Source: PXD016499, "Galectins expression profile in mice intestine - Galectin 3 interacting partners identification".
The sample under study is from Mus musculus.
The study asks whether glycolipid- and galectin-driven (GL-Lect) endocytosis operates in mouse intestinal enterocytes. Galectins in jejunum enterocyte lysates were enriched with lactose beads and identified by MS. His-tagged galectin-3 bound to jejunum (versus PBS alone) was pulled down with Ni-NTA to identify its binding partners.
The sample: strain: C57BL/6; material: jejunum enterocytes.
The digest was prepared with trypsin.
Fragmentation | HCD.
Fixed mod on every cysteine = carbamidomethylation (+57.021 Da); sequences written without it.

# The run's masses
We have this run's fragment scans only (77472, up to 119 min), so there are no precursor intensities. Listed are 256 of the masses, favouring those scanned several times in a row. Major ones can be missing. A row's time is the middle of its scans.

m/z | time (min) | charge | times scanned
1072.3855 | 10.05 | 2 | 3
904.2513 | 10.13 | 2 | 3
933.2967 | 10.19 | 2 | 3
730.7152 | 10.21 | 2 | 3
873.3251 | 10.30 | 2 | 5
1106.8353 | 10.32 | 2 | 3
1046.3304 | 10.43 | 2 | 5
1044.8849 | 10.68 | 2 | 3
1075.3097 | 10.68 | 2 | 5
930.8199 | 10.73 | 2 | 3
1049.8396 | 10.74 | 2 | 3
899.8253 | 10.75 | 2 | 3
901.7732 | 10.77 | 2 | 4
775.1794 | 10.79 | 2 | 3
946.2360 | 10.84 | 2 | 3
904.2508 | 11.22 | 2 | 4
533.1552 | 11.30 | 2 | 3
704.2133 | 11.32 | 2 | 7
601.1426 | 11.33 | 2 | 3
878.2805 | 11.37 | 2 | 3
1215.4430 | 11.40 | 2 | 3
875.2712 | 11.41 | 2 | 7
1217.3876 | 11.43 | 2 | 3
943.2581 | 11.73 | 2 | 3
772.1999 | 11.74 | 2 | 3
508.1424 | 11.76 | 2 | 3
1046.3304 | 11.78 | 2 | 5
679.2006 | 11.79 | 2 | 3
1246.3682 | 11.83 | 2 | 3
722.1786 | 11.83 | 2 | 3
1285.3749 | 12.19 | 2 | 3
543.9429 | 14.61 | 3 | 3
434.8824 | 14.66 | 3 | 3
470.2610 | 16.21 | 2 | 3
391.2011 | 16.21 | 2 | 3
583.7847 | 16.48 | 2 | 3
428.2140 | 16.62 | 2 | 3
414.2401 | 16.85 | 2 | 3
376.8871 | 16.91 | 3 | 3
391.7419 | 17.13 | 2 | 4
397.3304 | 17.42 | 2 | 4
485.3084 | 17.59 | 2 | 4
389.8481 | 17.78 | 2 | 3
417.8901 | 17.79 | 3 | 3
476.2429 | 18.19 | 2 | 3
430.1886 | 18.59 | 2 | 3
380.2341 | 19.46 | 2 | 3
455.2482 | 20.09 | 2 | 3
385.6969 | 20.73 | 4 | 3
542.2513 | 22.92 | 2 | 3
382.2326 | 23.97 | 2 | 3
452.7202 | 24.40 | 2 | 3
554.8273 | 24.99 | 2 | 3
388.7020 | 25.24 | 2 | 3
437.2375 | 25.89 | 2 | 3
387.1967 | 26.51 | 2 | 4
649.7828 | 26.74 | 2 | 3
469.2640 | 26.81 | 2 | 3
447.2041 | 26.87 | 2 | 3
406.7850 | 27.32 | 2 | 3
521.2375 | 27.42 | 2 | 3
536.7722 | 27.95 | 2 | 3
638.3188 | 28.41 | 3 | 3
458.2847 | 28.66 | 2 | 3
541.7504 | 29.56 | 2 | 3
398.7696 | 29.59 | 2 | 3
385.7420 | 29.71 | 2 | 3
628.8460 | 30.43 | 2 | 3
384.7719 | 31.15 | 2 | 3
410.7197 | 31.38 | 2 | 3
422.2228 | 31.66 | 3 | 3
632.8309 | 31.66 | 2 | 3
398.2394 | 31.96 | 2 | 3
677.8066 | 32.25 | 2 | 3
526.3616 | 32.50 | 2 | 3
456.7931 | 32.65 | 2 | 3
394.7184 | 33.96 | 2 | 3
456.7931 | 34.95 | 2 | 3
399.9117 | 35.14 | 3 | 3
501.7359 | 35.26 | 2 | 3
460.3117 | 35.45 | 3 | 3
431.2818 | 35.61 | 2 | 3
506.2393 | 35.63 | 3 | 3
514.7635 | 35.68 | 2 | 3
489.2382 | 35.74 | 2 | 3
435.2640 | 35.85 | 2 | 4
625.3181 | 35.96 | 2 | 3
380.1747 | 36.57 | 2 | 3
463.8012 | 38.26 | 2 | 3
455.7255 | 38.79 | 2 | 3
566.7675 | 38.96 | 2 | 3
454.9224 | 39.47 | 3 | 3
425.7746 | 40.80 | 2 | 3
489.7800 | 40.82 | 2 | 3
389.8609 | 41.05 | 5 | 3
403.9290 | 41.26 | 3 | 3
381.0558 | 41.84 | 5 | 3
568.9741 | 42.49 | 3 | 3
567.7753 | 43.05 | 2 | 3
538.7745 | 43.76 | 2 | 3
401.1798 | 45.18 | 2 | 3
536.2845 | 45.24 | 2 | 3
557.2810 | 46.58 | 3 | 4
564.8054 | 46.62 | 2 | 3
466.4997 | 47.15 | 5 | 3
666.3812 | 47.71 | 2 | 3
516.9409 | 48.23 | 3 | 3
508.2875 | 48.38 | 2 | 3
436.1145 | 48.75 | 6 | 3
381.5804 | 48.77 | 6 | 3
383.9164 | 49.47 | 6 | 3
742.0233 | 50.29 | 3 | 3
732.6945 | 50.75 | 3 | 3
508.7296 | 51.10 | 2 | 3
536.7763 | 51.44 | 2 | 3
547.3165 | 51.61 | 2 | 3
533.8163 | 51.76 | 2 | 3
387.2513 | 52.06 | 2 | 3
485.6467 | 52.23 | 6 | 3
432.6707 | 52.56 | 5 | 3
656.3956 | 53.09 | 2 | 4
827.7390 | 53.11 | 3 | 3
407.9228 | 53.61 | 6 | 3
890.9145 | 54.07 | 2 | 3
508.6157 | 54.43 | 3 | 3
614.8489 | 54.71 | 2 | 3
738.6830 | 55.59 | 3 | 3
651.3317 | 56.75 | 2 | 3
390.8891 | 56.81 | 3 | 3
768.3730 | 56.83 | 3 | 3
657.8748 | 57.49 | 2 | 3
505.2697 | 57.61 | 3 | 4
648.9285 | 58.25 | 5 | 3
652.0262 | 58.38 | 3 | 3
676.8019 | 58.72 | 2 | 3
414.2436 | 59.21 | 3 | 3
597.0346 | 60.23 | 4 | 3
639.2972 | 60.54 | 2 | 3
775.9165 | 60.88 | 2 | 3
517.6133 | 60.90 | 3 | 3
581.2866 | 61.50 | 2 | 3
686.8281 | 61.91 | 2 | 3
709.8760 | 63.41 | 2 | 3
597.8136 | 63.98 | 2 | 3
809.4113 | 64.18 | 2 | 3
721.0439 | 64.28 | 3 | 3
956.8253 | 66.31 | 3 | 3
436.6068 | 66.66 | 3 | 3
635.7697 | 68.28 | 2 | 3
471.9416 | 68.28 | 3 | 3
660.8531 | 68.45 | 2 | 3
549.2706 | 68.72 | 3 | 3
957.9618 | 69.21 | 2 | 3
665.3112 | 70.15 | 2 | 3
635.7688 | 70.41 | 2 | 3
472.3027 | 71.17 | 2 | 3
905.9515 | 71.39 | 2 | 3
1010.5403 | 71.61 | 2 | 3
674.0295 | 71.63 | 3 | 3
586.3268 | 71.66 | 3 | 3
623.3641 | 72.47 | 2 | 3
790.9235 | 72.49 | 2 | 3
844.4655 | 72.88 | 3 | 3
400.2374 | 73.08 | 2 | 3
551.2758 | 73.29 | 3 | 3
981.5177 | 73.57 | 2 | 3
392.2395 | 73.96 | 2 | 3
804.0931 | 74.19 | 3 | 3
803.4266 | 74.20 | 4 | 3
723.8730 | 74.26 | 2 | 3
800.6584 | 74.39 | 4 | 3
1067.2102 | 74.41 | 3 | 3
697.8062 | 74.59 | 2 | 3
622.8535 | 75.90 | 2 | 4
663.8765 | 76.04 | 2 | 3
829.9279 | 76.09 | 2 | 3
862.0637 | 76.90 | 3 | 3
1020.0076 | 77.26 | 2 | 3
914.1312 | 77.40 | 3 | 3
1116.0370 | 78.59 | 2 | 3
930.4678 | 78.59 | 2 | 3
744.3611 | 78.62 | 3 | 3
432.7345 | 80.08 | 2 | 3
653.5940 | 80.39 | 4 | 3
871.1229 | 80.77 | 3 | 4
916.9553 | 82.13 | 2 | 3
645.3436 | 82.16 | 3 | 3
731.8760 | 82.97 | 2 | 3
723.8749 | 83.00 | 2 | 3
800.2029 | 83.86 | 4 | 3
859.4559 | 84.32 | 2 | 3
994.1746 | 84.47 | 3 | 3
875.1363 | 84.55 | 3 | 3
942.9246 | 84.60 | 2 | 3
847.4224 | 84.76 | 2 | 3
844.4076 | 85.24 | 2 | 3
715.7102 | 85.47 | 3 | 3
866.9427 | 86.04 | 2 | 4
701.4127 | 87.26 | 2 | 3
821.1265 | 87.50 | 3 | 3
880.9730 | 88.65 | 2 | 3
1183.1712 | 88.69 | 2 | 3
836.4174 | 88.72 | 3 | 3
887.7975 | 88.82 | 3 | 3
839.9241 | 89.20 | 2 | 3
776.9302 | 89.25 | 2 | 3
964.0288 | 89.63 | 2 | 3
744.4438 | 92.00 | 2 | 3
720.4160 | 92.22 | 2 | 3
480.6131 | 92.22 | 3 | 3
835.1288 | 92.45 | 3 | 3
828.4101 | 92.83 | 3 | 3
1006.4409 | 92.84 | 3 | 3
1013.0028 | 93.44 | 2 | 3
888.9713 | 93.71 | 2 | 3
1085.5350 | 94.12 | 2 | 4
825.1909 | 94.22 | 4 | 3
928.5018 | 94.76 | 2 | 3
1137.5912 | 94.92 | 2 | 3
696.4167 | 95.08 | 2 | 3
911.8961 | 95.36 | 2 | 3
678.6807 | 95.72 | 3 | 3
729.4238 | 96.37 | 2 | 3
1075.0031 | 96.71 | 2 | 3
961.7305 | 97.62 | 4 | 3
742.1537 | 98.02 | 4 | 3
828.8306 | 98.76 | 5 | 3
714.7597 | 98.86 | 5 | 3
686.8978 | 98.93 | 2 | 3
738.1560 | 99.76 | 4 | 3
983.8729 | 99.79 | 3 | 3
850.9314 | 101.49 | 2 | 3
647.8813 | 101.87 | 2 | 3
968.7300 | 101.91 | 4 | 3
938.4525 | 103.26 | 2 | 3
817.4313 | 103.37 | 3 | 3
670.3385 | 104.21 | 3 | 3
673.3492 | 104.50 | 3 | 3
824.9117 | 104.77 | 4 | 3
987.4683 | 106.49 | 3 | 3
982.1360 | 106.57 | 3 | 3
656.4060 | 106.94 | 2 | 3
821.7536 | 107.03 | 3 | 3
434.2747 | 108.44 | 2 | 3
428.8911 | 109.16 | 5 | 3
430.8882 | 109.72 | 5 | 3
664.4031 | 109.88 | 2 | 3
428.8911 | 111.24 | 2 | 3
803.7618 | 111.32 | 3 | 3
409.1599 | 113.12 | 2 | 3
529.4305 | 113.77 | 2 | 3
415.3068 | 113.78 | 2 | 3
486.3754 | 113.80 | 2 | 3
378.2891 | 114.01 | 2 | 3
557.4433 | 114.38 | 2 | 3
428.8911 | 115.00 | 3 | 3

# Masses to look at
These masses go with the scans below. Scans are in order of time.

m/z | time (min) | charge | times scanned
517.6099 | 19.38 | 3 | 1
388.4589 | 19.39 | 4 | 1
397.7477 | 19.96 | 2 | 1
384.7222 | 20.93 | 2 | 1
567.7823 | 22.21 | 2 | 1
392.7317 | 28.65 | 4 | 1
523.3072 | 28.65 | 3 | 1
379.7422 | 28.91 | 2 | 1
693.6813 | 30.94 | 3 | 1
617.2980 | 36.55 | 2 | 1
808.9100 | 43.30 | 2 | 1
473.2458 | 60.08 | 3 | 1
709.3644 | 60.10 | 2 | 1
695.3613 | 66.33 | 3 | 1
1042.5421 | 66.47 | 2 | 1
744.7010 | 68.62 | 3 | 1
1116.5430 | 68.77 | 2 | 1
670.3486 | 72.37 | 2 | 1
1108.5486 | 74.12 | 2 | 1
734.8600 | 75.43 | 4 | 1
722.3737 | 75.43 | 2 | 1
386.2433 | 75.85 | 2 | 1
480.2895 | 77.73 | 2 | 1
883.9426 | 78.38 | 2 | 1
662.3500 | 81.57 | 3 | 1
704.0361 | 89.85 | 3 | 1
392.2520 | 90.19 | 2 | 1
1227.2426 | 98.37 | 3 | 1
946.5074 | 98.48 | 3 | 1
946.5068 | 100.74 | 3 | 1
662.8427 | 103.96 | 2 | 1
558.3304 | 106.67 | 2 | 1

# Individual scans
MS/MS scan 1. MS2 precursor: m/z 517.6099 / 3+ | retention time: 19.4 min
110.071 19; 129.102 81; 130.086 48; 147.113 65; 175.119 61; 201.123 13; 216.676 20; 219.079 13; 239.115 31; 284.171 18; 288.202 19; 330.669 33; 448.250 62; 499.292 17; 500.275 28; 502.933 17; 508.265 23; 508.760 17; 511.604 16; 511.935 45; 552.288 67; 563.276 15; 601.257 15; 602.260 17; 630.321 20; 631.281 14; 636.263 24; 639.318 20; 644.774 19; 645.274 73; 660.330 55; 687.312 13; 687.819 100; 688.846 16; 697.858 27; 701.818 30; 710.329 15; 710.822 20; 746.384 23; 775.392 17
Labelled peaks:
mz,ion
175.119,y1+
448.250,y4+
563.276,y5+
660.330,y6+
330.669,y6++
697.858,y13++
552.288,b10++
639.318,b12++
775.392,b7-NH3+
630.321,b12-H2O++
511.604,p-H2O+++
511.935,p-NH3+++
110.071,immonium H
Call: RHRPSTGVPDSSVR
Probability: 90%
Other candidates: none in contention

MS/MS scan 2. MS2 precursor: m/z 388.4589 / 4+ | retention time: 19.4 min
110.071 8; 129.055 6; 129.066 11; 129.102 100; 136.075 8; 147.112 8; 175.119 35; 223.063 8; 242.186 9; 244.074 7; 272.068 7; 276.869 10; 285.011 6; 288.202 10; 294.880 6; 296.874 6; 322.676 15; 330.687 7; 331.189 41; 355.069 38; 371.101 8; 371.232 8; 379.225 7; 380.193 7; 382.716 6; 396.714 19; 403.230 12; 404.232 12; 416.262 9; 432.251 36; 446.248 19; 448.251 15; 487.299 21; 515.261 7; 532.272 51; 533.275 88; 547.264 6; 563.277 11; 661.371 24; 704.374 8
Same neutral mass as scan 1, in a different charge state and at about the same time. Shared peaks include that scan's y1+, y4+ and y5+.
Labelled peaks:
mz,ion
175.119,y1+
448.251,y4+
563.277,y5+
396.714,b7++
446.248,b8++
110.071,immonium H
Call: RHRPSTGVPDSSVR
Probability: 90%
Other candidates: none in contention

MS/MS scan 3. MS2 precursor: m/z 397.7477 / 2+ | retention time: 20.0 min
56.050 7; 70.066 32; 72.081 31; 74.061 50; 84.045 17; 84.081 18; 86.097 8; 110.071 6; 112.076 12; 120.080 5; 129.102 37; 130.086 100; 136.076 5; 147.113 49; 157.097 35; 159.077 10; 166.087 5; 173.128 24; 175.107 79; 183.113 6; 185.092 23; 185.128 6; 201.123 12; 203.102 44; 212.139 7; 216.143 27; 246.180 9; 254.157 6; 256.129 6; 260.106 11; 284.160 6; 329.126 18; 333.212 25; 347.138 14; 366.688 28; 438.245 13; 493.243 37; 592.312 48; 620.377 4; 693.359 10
Labelled peaks:
mz,ion
147.113,y1+
254.157,b2+
438.245,b4+
129.102,y1-H2O+
130.086,y1-NH3+
620.377,y6-H2O+
70.066,immonium P
84.081,immonium K-NH3
86.097,immonium L/I
Call: RPPSPIK
Probability: 85%
Other candidates: none in contention

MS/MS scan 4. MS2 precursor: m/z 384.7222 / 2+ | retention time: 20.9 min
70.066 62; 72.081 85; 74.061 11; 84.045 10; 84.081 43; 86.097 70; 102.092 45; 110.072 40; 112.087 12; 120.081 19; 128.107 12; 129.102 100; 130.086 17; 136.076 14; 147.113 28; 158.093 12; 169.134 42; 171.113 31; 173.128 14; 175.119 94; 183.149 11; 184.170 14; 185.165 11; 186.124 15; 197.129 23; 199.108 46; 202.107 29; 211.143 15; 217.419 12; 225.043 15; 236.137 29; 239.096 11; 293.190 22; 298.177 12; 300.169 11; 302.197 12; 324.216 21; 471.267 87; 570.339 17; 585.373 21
Labelled peaks:
mz,ion
175.119,y1+
471.267,y4+
236.137,y4++
570.339,y5+
199.108,b2+
298.177,b3+
158.093,y1-NH3+
74.061,a1+
171.113,a2+
169.134,int. PV-CO
197.129,int. PV
70.066,immonium P
72.081,immonium V
84.045,immonium Q-NH3
112.087,immonium R-NH3
Call: TPVPAQR
Probability: 85%
Other candidates: none in contention

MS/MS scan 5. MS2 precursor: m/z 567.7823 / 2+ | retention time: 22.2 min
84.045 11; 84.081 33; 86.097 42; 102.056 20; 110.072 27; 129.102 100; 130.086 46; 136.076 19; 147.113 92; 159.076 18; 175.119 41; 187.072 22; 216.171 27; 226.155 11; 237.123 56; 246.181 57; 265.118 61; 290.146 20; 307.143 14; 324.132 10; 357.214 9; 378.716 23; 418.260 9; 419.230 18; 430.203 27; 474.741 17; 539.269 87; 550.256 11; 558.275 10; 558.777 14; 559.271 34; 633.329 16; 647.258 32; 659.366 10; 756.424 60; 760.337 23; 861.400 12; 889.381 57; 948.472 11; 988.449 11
Labelled peaks:
mz,ion
147.113,y1+
246.181,y2+
430.203,b4+
647.258,b6+
324.132,b6++
760.337,b7+
889.381,b8+
988.449,b9+
129.102,y1-H2O+
130.086,y1-NH3+
357.214,y3-H2O+
558.777,p-H2O++
559.271,p-NH3++
84.045,immonium E-H2O
84.081,immonium K-NH3
86.097,immonium L/I
102.056,immonium E
Call: RASDGCLEVK
Probability: 99%
Other candidates: none in contention

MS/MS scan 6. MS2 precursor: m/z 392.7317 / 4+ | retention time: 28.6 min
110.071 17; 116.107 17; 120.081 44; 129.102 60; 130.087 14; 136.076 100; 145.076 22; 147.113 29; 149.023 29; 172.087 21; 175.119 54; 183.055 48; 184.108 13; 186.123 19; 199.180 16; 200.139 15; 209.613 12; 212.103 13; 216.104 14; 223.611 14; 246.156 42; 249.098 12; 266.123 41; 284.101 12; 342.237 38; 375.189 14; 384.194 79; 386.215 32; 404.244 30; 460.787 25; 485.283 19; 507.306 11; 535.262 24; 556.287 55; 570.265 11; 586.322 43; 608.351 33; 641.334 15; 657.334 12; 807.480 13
Labelled peaks:
mz,ion
175.119,y1+
507.306,y4+
608.351,y5+
246.156,y6+++
807.480,y7+
404.244,y7++
460.787,y8++
266.123,b2+
535.262,b5+
249.098,b2-NH3+
223.611,b4-H2O++
110.071,immonium H
120.081,immonium F
Call: HQPTAIIAKTFKGR
Probability: 99%
Other candidates: none in contention

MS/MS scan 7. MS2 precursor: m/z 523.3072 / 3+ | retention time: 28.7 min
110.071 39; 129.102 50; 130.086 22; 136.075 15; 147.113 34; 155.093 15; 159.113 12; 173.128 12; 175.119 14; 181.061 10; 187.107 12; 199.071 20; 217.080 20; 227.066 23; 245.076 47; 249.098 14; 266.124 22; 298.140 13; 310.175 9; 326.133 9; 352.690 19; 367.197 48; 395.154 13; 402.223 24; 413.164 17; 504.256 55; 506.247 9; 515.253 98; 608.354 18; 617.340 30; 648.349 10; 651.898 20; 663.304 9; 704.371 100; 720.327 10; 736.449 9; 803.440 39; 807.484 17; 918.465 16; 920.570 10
Same neutral mass as scan 6, at another charge and at about the same time. Shared peaks include that scan's b2+, y1+, y5+ and y7+.
Labelled peaks:
mz,ion
175.119,y1+
608.354,y5+
736.449,y6+
807.484,y7+
920.570,y8+
651.898,y12++
266.124,b2+
648.349,b6+
249.098,b2-NH3+
110.071,immonium H
Call: HQPTAIIAKTFKGR
Probability: 90%
Other candidates: none in contention

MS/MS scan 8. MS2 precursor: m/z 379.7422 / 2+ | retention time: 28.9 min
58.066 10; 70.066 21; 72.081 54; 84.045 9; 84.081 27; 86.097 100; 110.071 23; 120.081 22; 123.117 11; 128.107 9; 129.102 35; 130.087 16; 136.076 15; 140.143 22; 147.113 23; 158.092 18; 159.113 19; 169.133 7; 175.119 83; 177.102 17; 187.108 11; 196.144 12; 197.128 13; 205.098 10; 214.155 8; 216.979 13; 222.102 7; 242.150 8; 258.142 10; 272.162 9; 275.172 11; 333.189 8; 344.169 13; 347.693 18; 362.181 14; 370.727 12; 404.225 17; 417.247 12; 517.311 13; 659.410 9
Labelled peaks:
mz,ion
147.113,y1+
275.172,y2+
659.410,y6+
187.108,b2+
258.142,b3+
129.102,y1-H2O+
130.087,y1-NH3+
159.113,a2+
272.162,int. SAL
72.081,immonium V
84.045,immonium Q-NH3
84.081,immonium K-NH3
86.097,immonium L/I
Call: VSALIQK
Probability: 90%
Other candidates: VSAQILK (10%)
The evidence is split between these peptides.

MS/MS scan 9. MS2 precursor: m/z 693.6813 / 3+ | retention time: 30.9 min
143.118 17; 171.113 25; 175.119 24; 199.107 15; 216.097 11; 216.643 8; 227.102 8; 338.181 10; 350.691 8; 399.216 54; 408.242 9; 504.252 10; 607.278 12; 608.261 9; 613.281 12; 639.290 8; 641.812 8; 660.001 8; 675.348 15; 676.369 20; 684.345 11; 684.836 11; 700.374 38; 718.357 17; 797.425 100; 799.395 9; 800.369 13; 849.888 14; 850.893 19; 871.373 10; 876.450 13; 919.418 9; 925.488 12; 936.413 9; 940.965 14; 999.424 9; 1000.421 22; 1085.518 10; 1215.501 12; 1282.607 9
Labelled peaks:
mz,ion
175.119,y1+
504.252,y4+
700.374,y6+
350.691,y6++
797.425,y7+
399.216,y7++
925.488,y8+
1085.518,y9+
718.357,y13++
876.450,y16++
940.965,y17++
660.001,y18+++
199.107,b2+
1282.607,b12+
641.812,b12++
171.113,a2+
216.097,int. SQ
227.102,int. PE
639.290,int. PGPVCQ
Call: TPESTKPGPVCQPPVSQNR
Probability: 99%
Other candidates: none in contention

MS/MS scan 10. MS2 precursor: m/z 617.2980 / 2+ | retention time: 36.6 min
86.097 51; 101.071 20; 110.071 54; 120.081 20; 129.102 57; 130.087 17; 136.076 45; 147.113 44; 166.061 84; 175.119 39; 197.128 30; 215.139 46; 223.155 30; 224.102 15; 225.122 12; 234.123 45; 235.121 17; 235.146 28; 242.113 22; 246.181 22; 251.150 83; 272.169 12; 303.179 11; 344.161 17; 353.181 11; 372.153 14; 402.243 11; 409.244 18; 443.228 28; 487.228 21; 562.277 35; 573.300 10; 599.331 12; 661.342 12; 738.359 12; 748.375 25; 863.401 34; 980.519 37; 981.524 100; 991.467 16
Labelled peaks:
mz,ion
175.119,y1+
303.179,y2+
402.243,y3+
562.277,y4+
661.342,y5+
748.375,y6+
863.401,y7+
991.467,y8+
487.228,y8-H2O++
225.122,b2-H2O+
353.181,b3-H2O+
215.139,a2+
86.097,immonium L/I
101.071,immonium Q
Call: EIQDSVCVQR
Probability: 99%
Other candidates: none in contention

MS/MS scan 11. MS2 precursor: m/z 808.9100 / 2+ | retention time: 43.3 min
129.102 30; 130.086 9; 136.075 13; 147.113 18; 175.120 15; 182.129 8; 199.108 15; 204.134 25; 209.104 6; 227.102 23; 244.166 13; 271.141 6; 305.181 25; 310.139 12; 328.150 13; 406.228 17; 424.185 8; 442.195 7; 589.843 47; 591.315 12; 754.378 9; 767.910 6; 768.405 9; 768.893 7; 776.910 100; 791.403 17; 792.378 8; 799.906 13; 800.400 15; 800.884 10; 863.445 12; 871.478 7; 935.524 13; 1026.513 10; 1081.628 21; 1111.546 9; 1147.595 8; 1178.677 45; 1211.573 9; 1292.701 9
Labelled peaks:
mz,ion
147.113,y1+
204.134,y2+
305.181,y3+
406.228,y4+
591.315,y6+
754.378,y7+
863.445,b7+
1026.513,b8+
1211.573,b10+
129.102,y1-H2O+
130.086,y1-NH3+
1147.595,b10-CH4SO+
776.910,p-CH4SO++
799.906,p-H2O++
800.400,p-NH3++
136.075,immonium Y
Call: LREM[Oxidation]FGLYGQTTGK
Probability: 90%
Other candidates: none in contention

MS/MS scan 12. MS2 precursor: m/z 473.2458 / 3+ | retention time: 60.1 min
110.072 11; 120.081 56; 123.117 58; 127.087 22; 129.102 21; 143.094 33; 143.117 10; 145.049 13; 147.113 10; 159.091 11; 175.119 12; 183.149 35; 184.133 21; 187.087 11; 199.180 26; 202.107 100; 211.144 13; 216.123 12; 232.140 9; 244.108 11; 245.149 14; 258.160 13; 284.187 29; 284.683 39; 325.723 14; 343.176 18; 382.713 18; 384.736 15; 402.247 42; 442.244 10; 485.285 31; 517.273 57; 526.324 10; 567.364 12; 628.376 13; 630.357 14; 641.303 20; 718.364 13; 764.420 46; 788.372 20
Labelled peaks:
mz,ion
175.119,y1+
232.140,y2+
402.247,y4+
517.273,y5+
630.357,y6+
641.303,b6+
788.372,b7+
143.117,a2+
110.072,immonium H
120.081,immonium F
Call: VAHGEFFIDGLGR
Probability: 99%
Other candidates: none in contention

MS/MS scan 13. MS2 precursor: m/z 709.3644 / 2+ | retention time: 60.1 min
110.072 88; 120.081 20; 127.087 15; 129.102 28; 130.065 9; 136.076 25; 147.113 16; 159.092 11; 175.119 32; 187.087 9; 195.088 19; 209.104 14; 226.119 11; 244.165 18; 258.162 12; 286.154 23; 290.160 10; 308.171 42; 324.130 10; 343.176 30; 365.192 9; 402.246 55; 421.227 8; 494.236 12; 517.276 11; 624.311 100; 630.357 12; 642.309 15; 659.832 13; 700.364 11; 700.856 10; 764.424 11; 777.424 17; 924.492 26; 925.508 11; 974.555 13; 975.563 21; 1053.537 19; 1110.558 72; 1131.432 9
The same neutral mass as scan 12, in a different charge state and at about the same time. Shared peaks include that scan's y1+, y4+, y5+ and y6+.
Labelled peaks:
mz,ion
175.119,y1+
402.246,y4+
517.276,y5+
630.357,y6+
777.424,y7+
924.492,y8+
1053.537,y9+
1110.558,y10+
624.311,y11++
659.832,y12++
308.171,b3+
365.192,b4+
494.236,b5+
290.160,b3-H2O+
700.364,p-H2O++
700.856,p-NH3++
195.088,int. HG
209.104,int. AH
324.130,int. HGE
110.072,immonium H
120.081,immonium F
Call: VAHGEFFIDGLGR
Probability: 99%
Other candidates: none in contention

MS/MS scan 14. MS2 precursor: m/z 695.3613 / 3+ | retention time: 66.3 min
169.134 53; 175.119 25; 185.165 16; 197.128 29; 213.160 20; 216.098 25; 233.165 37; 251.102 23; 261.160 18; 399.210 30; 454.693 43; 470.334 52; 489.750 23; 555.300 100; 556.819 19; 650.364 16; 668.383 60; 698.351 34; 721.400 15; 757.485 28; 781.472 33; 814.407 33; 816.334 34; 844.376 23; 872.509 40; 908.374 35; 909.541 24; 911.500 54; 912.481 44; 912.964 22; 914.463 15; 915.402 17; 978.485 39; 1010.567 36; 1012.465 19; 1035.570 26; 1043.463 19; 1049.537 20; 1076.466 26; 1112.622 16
Labelled peaks:
mz,ion
175.119,y1+
399.210,y3+
555.300,y5+
668.383,y6+
781.472,y7+
814.407,y16++
261.160,b2+
233.165,a2+
Call: IFPVSGESGSDVQLLGVSHR
Probability: 90%
Other candidates: none in contention

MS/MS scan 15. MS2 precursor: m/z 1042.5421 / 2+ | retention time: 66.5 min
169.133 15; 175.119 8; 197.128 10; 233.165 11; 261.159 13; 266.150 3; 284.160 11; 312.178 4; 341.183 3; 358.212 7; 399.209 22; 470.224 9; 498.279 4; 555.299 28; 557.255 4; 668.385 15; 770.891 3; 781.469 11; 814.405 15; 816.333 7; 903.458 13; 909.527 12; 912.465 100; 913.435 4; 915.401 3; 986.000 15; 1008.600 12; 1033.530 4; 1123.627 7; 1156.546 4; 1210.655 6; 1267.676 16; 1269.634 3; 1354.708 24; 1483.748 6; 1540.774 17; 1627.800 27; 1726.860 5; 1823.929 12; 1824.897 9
Same neutral mass as scan 14, at another charge and at about the same time. Recurring here: that scan's b2+, y1+, y3+, y5+, y6+, y7+ and y16++.
Labelled peaks:
mz,ion
175.119,y1+
312.178,y2+
399.209,y3+
498.279,y4+
555.299,y5+
668.385,y6+
781.469,y7+
909.527,y8+
1008.600,y9+
1123.627,y10+
1210.655,y11+
1267.676,y12+
1354.708,y13+
1483.748,y14+
1540.774,y15+
770.891,y15++
1627.800,y16+
814.405,y16++
1726.860,y17+
1823.929,y18+
912.465,y18++
986.000,y19++
261.159,b2+
358.212,b3+
903.458,y18-H2O++
233.165,a2+
1033.530,p-H2O++
169.133,int. PV-CO
197.128,int. PV
266.150,int. PVS-H2O
284.160,int. PVS
341.183,int. PVSG
470.224,int. PVSGE
557.255,int. PVSGES
Call: IFPVSGESGSDVQLLGVSHR
Probability: 99%
Other candidates: none in contention

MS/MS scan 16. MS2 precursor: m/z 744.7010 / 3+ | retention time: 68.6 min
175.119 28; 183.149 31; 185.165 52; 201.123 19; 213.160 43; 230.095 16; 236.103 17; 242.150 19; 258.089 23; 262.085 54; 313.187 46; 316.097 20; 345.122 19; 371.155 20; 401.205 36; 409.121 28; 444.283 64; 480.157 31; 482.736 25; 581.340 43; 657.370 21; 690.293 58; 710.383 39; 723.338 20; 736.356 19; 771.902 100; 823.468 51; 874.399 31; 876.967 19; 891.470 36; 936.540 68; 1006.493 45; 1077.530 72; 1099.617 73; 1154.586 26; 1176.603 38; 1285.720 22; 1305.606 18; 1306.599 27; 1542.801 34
Labelled peaks:
mz,ion
444.283,y4+
581.340,y5+
710.383,y6+
823.468,y7+
936.540,y8+
1099.617,y9+
1285.720,y11+
1542.801,y13+
771.902,y13++
876.967,y15++
262.085,b2+
409.121,b3+
480.157,b4+
690.293,b6+
345.122,b3-CH4SO+
201.123,int. SL
230.095,int. PC-CO
258.089,int. PC
Call: TCM[Oxidation]APLPCSVYLIEHPSLK
Probability: 99%
Other candidates: none in contention

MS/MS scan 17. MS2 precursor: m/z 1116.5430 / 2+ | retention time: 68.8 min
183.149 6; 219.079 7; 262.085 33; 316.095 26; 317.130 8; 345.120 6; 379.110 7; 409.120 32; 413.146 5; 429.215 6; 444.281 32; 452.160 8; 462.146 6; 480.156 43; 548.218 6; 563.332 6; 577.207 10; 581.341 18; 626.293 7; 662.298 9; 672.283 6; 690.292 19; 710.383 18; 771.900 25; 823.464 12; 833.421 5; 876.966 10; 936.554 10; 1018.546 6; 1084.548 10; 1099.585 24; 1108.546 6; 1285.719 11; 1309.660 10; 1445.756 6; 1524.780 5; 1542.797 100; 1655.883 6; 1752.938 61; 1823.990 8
Same neutral mass as scan 16, at another charge and at about the same time. The peaks in common include scan 16's y5+, y6+, y7+, y8+, y11+, y13+, y13++ and y15++.
Labelled peaks:
mz,ion
444.281,y4+
581.341,y5+
710.383,y6+
823.464,y7+
936.554,y8+
1285.719,y11+
1445.756,y12+
1542.797,y13+
771.900,y13++
1655.883,y14+
1752.938,y15+
876.966,y15++
1823.990,y16+
262.085,b2+
409.120,b3+
480.156,b4+
577.207,b5+
690.292,b6+
563.332,y5-H2O+
1524.780,y13-H2O+
345.120,b3-CH4SO+
462.146,b4-H2O+
626.293,b6-CH4SO+
672.283,b6-H2O+
452.160,a4+
662.298,a6+
1084.548,p-CH4SO++
219.079,int. M[Oxidation]A
379.110,int. CM[Oxidation]A
429.215,int. M[Oxidation]APL
Call: TCM[Oxidation]APLPCSVYLIEHPSLK
Probability: 99%
Other candidates: none in contention

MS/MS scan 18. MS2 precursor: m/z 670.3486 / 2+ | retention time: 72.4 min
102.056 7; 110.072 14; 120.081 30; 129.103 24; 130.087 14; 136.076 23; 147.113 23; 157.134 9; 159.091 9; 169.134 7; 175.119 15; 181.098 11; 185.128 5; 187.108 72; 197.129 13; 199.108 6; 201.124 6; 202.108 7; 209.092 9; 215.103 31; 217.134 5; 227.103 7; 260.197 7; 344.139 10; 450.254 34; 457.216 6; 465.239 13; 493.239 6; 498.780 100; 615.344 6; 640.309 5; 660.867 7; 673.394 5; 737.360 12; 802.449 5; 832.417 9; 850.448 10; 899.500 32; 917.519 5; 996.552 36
Labelled peaks:
mz,ion
147.113,y1+
260.197,y2+
802.449,y6+
899.500,y7+
450.254,y7++
996.552,y8+
498.780,y8++
215.103,b2+
129.103,y1-H2O+
130.087,y1-NH3+
187.108,a2+
199.108,int. EP-CO
209.092,int. EP-H2O
227.103,int. EP
640.309,int. PEH[Oxidation]FI
737.360,int. PPEH[Oxidation]FI
102.056,immonium E
110.072,immonium H
120.081,immonium F
Call: DVEPPEH[Oxidation]FILK
Probability: 70%
Other candidates: none in contention

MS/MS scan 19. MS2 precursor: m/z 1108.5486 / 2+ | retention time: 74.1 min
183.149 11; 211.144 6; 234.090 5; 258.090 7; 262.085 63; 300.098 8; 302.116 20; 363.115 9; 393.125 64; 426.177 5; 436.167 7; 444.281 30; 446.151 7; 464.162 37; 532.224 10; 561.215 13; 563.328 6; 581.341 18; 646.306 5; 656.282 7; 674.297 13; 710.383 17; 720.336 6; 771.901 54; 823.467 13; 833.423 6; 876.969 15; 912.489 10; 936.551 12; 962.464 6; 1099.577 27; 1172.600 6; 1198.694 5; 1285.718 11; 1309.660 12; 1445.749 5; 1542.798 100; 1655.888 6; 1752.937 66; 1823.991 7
Against scan 17, this peptide measures about 15.99 Da lighter. Shared peaks include that scan's y8+, y11+, y12+, y13+, y13++, y14+, y15+ and y15++. Shifted by that mass: that scan's b3+ to 393.125, b4+ to 464.162, b5+ to 561.215, b6+ to 674.297.
Labelled peaks:
mz,ion
444.281,y4+
581.341,y5+
710.383,y6+
823.467,y7+
936.551,y8+
1198.694,y10+
1285.718,y11+
1445.749,y12+
1542.798,y13+
771.901,y13++
1655.888,y14+
1752.937,y15+
876.969,y15++
912.489,y16++
262.085,b2+
393.125,b3+
464.162,b4+
561.215,b5+
674.297,b6+
563.328,y5-H2O+
446.151,b4-H2O+
656.282,b6-H2O+
234.090,a2+
436.167,a4+
646.306,a6+
183.149,int. PL-CO
211.144,int. PL
258.090,int. PC
363.115,int. CMA
720.336,int. PCSVYL
Call: TCMAPLPCSVYLIEHPSLK
Probability: 99%
Other candidates: none in contention

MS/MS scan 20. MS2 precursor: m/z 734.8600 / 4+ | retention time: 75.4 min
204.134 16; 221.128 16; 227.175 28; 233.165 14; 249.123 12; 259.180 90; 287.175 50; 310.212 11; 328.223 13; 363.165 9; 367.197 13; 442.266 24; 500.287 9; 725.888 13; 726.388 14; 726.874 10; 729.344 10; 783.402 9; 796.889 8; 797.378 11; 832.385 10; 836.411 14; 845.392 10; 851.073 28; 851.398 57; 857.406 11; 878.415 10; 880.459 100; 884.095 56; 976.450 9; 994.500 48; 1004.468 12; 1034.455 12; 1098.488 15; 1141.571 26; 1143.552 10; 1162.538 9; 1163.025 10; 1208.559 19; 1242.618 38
Labelled peaks:
mz,ion
204.134,y2+
367.197,y3+
796.889,y12++
976.450,y15++
1098.488,y17++
1162.538,y18++
851.073,y21+++
884.095,y22+++
287.175,b2+
500.287,b5+
857.406,b21+++
259.180,a2+
Call: [Delta:H(2)C(2)]-IFVGGIKEDTEEHHLRDYFEQYGK
Probability: 35%
Other candidates: none in contention

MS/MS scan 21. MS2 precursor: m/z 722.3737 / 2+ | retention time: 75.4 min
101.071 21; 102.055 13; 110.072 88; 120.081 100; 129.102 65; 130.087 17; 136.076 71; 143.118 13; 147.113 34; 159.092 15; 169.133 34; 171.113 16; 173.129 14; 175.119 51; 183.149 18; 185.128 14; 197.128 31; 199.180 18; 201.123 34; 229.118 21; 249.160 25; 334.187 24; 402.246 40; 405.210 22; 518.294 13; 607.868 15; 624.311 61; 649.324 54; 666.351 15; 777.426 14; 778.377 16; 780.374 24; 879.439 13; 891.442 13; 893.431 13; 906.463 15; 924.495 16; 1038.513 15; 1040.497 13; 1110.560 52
Against scan 13, this peptide measures about 26.02 Da heavier. Shared peaks include scan 13's y1+, y4+, y7+, y8+, y10+ and y11++. Moved by the same mass: that scan's b3+ to 334.187.
Labelled peaks:
mz,ion
175.119,y1+
402.246,y4+
777.426,y7+
924.495,y8+
1110.560,y10+
624.311,y11++
197.128,b2+
334.187,b3+
169.133,a2+
143.118,int. GL-CO
171.113,int. GL
201.123,int. ID-CO
229.118,int. ID
102.055,immonium E
110.072,immonium H
120.081,immonium F
Call: [Delta:H(2)C(2)]-VAHGEFFIDGLGR
Probability: 60%
Other candidates: none in contention

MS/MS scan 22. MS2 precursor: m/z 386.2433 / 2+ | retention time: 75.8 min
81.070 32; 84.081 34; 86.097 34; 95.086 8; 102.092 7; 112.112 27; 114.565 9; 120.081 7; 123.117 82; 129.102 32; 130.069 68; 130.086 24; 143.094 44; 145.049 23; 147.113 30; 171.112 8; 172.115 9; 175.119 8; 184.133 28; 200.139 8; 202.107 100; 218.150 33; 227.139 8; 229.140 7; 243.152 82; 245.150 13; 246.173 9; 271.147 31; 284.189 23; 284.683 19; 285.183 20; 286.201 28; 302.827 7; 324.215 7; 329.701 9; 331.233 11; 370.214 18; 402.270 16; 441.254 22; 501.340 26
Labelled peaks:
mz,ion
147.113,y1+
218.150,y2+
331.233,y3+
402.270,y4+
501.340,y5+
271.147,b2+
370.214,b3+
441.254,b4+
129.102,y1-H2O+
130.086,y1-NH3+
200.139,y2-H2O+
112.112,a1+
243.152,a2+
84.081,immonium K-NH3
86.097,immonium L/I
Call: [Delta:H(2)C(2)]-LMVALAK
Probability: 85%
Other candidates: none in contention

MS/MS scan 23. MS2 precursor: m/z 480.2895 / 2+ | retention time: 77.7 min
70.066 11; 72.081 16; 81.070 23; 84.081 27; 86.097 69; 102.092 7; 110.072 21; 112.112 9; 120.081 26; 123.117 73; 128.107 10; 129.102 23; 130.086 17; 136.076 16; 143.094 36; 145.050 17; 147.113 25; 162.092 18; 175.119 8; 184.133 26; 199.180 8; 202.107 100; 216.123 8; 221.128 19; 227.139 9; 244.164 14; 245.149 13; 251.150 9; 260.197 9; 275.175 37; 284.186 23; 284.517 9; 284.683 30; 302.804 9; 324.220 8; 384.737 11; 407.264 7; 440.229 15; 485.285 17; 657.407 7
Labelled peaks:
mz,ion
147.113,y1+
260.197,y2+
407.264,y3+
657.407,y5+
440.229,b3+
129.102,y1-H2O+
130.086,y1-NH3+
112.112,a1+
275.175,a2+
84.081,immonium K-NH3
86.097,immonium L/I
110.072,immonium H
120.081,immonium F
136.076,immonium Y
Call: [Delta:H(2)C(2)]-LYHLFLK
Probability: 75%
Other candidates: none in contention

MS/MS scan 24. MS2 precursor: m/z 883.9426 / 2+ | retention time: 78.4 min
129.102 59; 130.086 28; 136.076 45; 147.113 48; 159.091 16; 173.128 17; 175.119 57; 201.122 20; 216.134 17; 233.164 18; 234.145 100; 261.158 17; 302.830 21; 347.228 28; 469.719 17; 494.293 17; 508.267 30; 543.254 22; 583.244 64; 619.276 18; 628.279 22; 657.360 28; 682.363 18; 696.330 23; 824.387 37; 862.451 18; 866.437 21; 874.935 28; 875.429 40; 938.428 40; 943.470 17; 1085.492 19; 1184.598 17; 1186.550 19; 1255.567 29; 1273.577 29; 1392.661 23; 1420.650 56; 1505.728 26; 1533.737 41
Labelled peaks:
mz,ion
147.113,y1+
234.145,y2+
347.228,y3+
494.293,y4+
583.244,b5+
696.330,b6+
824.387,b7+
938.428,b8+
469.719,b8++
1085.492,b9+
543.254,b9++
1186.550,b10+
1273.577,b11+
1420.650,b12+
1533.737,b13+
129.102,y1-H2O+
130.086,y1-NH3+
216.134,y2-H2O+
1255.567,b11-H2O+
628.279,b11-H2O++
1392.661,a12+
1505.728,a13+
874.935,p-H2O++
875.429,p-NH3++
173.128,int. IS-CO
201.122,int. IS
233.164,int. FI-CO
261.158,int. FI
Call: [Gln->pyro-Glu]-QREADIQNFTSFISK
Probability: 99%
Other candidates: none in contention

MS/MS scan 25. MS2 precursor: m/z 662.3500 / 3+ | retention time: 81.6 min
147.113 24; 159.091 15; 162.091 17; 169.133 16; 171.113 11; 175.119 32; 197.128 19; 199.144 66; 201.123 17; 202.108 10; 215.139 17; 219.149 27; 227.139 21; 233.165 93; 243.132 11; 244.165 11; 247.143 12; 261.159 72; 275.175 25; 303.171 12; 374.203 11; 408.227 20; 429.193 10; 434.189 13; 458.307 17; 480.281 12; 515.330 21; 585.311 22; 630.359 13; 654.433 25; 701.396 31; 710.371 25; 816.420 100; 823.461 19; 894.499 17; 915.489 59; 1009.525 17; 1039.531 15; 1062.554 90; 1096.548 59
Labelled peaks:
mz,ion
147.113,y1+
585.311,y12++
816.420,b7+
Call: KDKEMALPPATVSGNEGLK
Probability: 30%
Other candidates: none in contention
Probable second peptide in the scan: FLFVDADQIVR [z=2] - y1+ 175.119, b2+ 261.159, b3+ 408.227, y4+ 515.330, y5+ 630.359, y6+ 701.396, y8+ 915.489, y9+ 1062.554

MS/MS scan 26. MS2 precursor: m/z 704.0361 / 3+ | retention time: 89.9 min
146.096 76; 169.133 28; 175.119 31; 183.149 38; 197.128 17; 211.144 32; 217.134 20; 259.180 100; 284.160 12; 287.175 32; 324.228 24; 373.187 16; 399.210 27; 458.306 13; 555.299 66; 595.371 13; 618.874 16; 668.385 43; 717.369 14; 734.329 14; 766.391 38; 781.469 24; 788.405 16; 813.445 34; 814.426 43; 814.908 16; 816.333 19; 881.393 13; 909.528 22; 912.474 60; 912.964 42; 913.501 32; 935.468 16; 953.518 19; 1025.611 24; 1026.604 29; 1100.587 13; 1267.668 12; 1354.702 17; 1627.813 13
Relative to scan 15, this peptide measures about 26.02 Da heavier. Recurring here: that scan's y5+, y6+, y7+, y8+, y12+, y13+, y16+ and y18++. Shifted by that mass: scan 15's b2+ to 287.175.
Labelled peaks:
mz,ion
175.119,y1+
399.210,y3+
555.299,y5+
668.385,y6+
781.469,y7+
909.528,y8+
1267.668,y12+
1354.702,y13+
1627.813,y16+
912.474,y18++
287.175,b2+
259.180,a2+
284.160,int. PVS
Call: [Delta:H(2)C(2)]-IFPVSGESGSDVQLLGVSHR
Probability: 75%
Other candidates: none in contention

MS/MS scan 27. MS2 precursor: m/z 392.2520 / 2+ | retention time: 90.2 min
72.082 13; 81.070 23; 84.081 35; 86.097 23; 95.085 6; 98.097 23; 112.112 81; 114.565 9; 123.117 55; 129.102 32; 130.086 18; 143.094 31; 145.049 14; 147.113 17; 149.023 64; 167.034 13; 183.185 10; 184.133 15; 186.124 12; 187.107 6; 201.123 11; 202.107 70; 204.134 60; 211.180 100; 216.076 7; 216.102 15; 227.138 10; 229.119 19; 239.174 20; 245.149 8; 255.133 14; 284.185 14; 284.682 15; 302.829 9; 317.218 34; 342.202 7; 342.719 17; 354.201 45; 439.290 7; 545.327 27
Labelled peaks:
mz,ion
147.113,y1+
204.134,y2+
317.218,y3+
545.327,y5+
239.174,b2+
354.201,b3+
129.102,y1-H2O+
130.086,y1-NH3+
186.124,y2-H2O+
187.107,y2-NH3+
98.097,a1+
211.180,a2+
342.202,int. LDI
72.082,immonium V
84.081,immonium K-NH3
86.097,immonium L/I
Call: [Delta:H(2)C(2)]-VLDILGK
Probability: 90%
Other candidates: none in contention

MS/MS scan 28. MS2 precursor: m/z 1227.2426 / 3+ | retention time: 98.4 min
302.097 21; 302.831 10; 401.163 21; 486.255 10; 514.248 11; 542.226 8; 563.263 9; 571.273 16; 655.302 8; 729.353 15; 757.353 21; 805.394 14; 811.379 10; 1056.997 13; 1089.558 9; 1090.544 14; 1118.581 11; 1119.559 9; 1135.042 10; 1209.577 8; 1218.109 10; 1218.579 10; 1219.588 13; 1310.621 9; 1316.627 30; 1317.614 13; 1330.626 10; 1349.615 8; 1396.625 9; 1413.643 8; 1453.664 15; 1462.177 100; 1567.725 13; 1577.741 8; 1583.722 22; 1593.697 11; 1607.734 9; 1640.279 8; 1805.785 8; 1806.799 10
Labelled peaks:
mz,ion
563.263,y5+
805.394,y7+
1090.544,y10+
1219.588,y11+
1316.627,y12+
1593.697,y14+
1805.785,y16+
1056.997,y19++
1135.042,y20++
1413.643,y24++
1462.177,y25++
1583.722,y27++
1640.279,y28++
302.097,b3+
401.163,b4+
514.248,b5+
571.273,b6+
757.353,b7+
1567.725,b13+
1453.664,y25-NH3++
486.255,a5+
729.353,a7+
811.379,int. PENQWR
1806.799,y16+ isotope
Call: N[Deamidated]GEVLGWPENQWRPPLPDNYPEGIDLETDEAK
Probability: 85%
Other candidates: none in contention

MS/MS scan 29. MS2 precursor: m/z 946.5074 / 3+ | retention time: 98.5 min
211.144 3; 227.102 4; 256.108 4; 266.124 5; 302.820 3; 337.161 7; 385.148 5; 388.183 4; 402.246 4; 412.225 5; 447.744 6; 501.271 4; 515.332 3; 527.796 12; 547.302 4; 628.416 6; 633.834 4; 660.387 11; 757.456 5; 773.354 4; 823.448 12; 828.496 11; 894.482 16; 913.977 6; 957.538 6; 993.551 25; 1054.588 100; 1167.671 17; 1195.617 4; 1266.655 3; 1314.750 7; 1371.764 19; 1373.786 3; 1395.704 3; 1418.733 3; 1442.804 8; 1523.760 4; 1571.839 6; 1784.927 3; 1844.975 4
Labelled peaks:
mz,ion
402.246,y3+
515.332,y4+
628.416,y5+
757.456,y6+
828.496,y7+
957.538,y8+
1054.588,y9+
527.796,y9++
1167.671,y10+
1314.750,y11+
1371.764,y12+
1442.804,y13+
1571.839,y14+
1844.975,y16+
266.124,b3+
337.161,b4+
547.302,b6+
660.387,b7+
823.448,b8+
412.225,b8++
894.482,b9+
447.744,b9++
993.551,b10+
1195.617,b11+
1266.655,b12+
633.834,b12++
1395.704,b13+
1523.760,b15+
913.977,y16-H2O++
211.144,int. PI
227.102,int. PE
Call: GHAAPILYAVW[Oxidation]AEAGFLPEAELLNLR
Probability: 90%
Other candidates: none in contention

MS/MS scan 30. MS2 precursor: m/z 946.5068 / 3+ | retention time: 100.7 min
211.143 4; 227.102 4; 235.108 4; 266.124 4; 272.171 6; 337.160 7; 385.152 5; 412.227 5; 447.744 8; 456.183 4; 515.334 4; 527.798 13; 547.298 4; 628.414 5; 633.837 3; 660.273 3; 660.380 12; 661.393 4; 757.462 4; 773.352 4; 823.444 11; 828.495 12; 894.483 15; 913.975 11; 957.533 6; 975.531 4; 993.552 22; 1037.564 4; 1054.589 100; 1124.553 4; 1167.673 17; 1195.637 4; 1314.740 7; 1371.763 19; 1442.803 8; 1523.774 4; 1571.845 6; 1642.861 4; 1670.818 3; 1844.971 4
The same precursor as scan 29, but 2 min later. Recurring here: that scan's y9+, y9++, y10+, y11+, y12+, y13+, y14+ and y16+.
Labelled peaks:
mz,ion
515.334,y4+
628.414,y5+
757.462,y6+
828.495,y7+
957.533,y8+
1054.589,y9+
527.798,y9++
1167.673,y10+
1314.740,y11+
1371.763,y12+
1442.803,y13+
1571.845,y14+
1642.861,y15+
1844.971,y16+
266.124,b3+
337.160,b4+
547.298,b6+
660.380,b7+
823.444,b8+
412.227,b8++
894.483,b9+
447.744,b9++
993.552,b10+
1195.637,b11+
633.837,b12++
1523.774,b15+
1670.818,b16+
1037.564,y9-NH3+
913.975,y16-H2O++
975.531,b10-H2O+
211.143,int. PI
227.102,int. PE
235.108,int. YA
Call: GHAAPILYAVW[Oxidation]AEAGFLPEAELLNLR
Probability: 90%
Other candidates: none in contention

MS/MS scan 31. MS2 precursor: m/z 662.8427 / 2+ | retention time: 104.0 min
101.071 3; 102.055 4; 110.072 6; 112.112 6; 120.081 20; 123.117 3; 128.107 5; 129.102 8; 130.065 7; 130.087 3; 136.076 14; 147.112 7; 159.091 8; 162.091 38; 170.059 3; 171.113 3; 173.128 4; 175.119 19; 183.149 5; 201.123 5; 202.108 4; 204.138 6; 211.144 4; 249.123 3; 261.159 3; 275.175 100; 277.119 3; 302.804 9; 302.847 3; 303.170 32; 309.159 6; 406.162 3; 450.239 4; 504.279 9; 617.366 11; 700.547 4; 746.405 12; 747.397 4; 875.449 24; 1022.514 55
Labelled peaks:
mz,ion
175.119,y1+
504.279,y4+
617.366,y5+
746.405,y6+
875.449,y7+
1022.514,y8+
303.170,b2+
450.239,b3+
112.112,a1+
275.175,a2+
173.128,int. LS-CO
201.123,int. LS
249.123,int. FE-CO
277.119,int. FE
406.162,int. FEE
102.055,immonium E
120.081,immonium F
136.076,immonium Y
Call: [Delta:H(2)C(2)]-LYFEELSLER
Probability: 85%
Other candidates: none in contention

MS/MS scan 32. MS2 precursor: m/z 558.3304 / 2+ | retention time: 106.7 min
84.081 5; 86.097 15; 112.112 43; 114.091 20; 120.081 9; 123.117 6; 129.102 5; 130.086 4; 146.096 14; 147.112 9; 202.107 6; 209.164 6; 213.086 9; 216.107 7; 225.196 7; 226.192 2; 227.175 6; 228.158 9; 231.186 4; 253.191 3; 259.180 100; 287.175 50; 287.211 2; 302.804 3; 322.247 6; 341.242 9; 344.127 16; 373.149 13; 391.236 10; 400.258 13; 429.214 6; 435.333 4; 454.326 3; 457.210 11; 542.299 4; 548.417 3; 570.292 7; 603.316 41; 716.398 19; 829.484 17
Labelled peaks:
mz,ion
147.112,y1+
391.236,y3+
603.316,y5+
716.398,y6+
829.484,y7+
287.175,b2+
400.258,b3+
129.102,y1-H2O+
130.086,y1-NH3+
146.096,a1+
259.180,a2+
213.086,int. PD
227.175,int. LI
344.127,int. PDM
457.210,int. LPDM
84.081,immonium K-NH3
86.097,immonium L/I
120.081,immonium F
Call: [Delta:H(2)C(2)]-FLILPDMLK
Probability: 80%
Other candidates: none in contention

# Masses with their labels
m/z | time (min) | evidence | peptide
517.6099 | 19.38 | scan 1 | RHRPSTGVPDSSVR
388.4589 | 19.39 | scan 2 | RHRPSTGVPDSSVR
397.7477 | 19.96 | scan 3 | RPPSPIK
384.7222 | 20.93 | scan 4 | TPVPAQR
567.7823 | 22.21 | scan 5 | RASDGCLEVK
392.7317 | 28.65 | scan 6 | HQPTAIIAKTFKGR
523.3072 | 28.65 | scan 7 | HQPTAIIAKTFKGR
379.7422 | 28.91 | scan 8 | VSALIQK
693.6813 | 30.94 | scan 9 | TPESTKPGPVCQPPVSQNR
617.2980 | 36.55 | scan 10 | EIQDSVCVQR
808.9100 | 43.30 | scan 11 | LREM[Oxidation]FGLYGQTTGK
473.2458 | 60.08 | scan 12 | VAHGEFFIDGLGR
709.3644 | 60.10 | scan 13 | VAHGEFFIDGLGR
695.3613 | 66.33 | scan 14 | IFPVSGESGSDVQLLGVSHR
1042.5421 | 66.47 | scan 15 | IFPVSGESGSDVQLLGVSHR
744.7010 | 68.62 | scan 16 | TCM[Oxidation]APLPCSVYLIEHPSLK
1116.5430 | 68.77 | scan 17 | TCM[Oxidation]APLPCSVYLIEHPSLK
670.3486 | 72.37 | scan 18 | DVEPPEH[Oxidation]FILK (uncertain)
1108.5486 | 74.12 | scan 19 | TCMAPLPCSVYLIEHPSLK
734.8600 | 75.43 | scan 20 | [Delta:H(2)C(2)]-IFVGGIKEDTEEHHLRDYFEQYGK (only a guess)
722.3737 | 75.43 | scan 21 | [Delta:H(2)C(2)]-VAHGEFFIDGLGR (uncertain)
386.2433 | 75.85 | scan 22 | [Delta:H(2)C(2)]-LMVALAK
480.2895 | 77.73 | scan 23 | [Delta:H(2)C(2)]-LYHLFLK (uncertain)
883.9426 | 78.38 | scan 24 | [Gln->pyro-Glu]-QREADIQNFTSFISK
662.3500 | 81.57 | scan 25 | KDKEMALPPATVSGNEGLK (only a guess)
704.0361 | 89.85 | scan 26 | [Delta:H(2)C(2)]-IFPVSGESGSDVQLLGVSHR (uncertain)
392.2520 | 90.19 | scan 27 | [Delta:H(2)C(2)]-VLDILGK
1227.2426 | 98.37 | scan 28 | N[Deamidated]GEVLGWPENQWRPPLPDNYPEGIDLETDEAK
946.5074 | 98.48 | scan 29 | GHAAPILYAVW[Oxidation]AEAGFLPEAELLNLR
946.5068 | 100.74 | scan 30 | GHAAPILYAVW[Oxidation]AEAGFLPEAELLNLR
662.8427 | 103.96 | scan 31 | [Delta:H(2)C(2)]-LYFEELSLER
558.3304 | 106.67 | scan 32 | [Delta:H(2)C(2)]-FLILPDMLK (uncertain)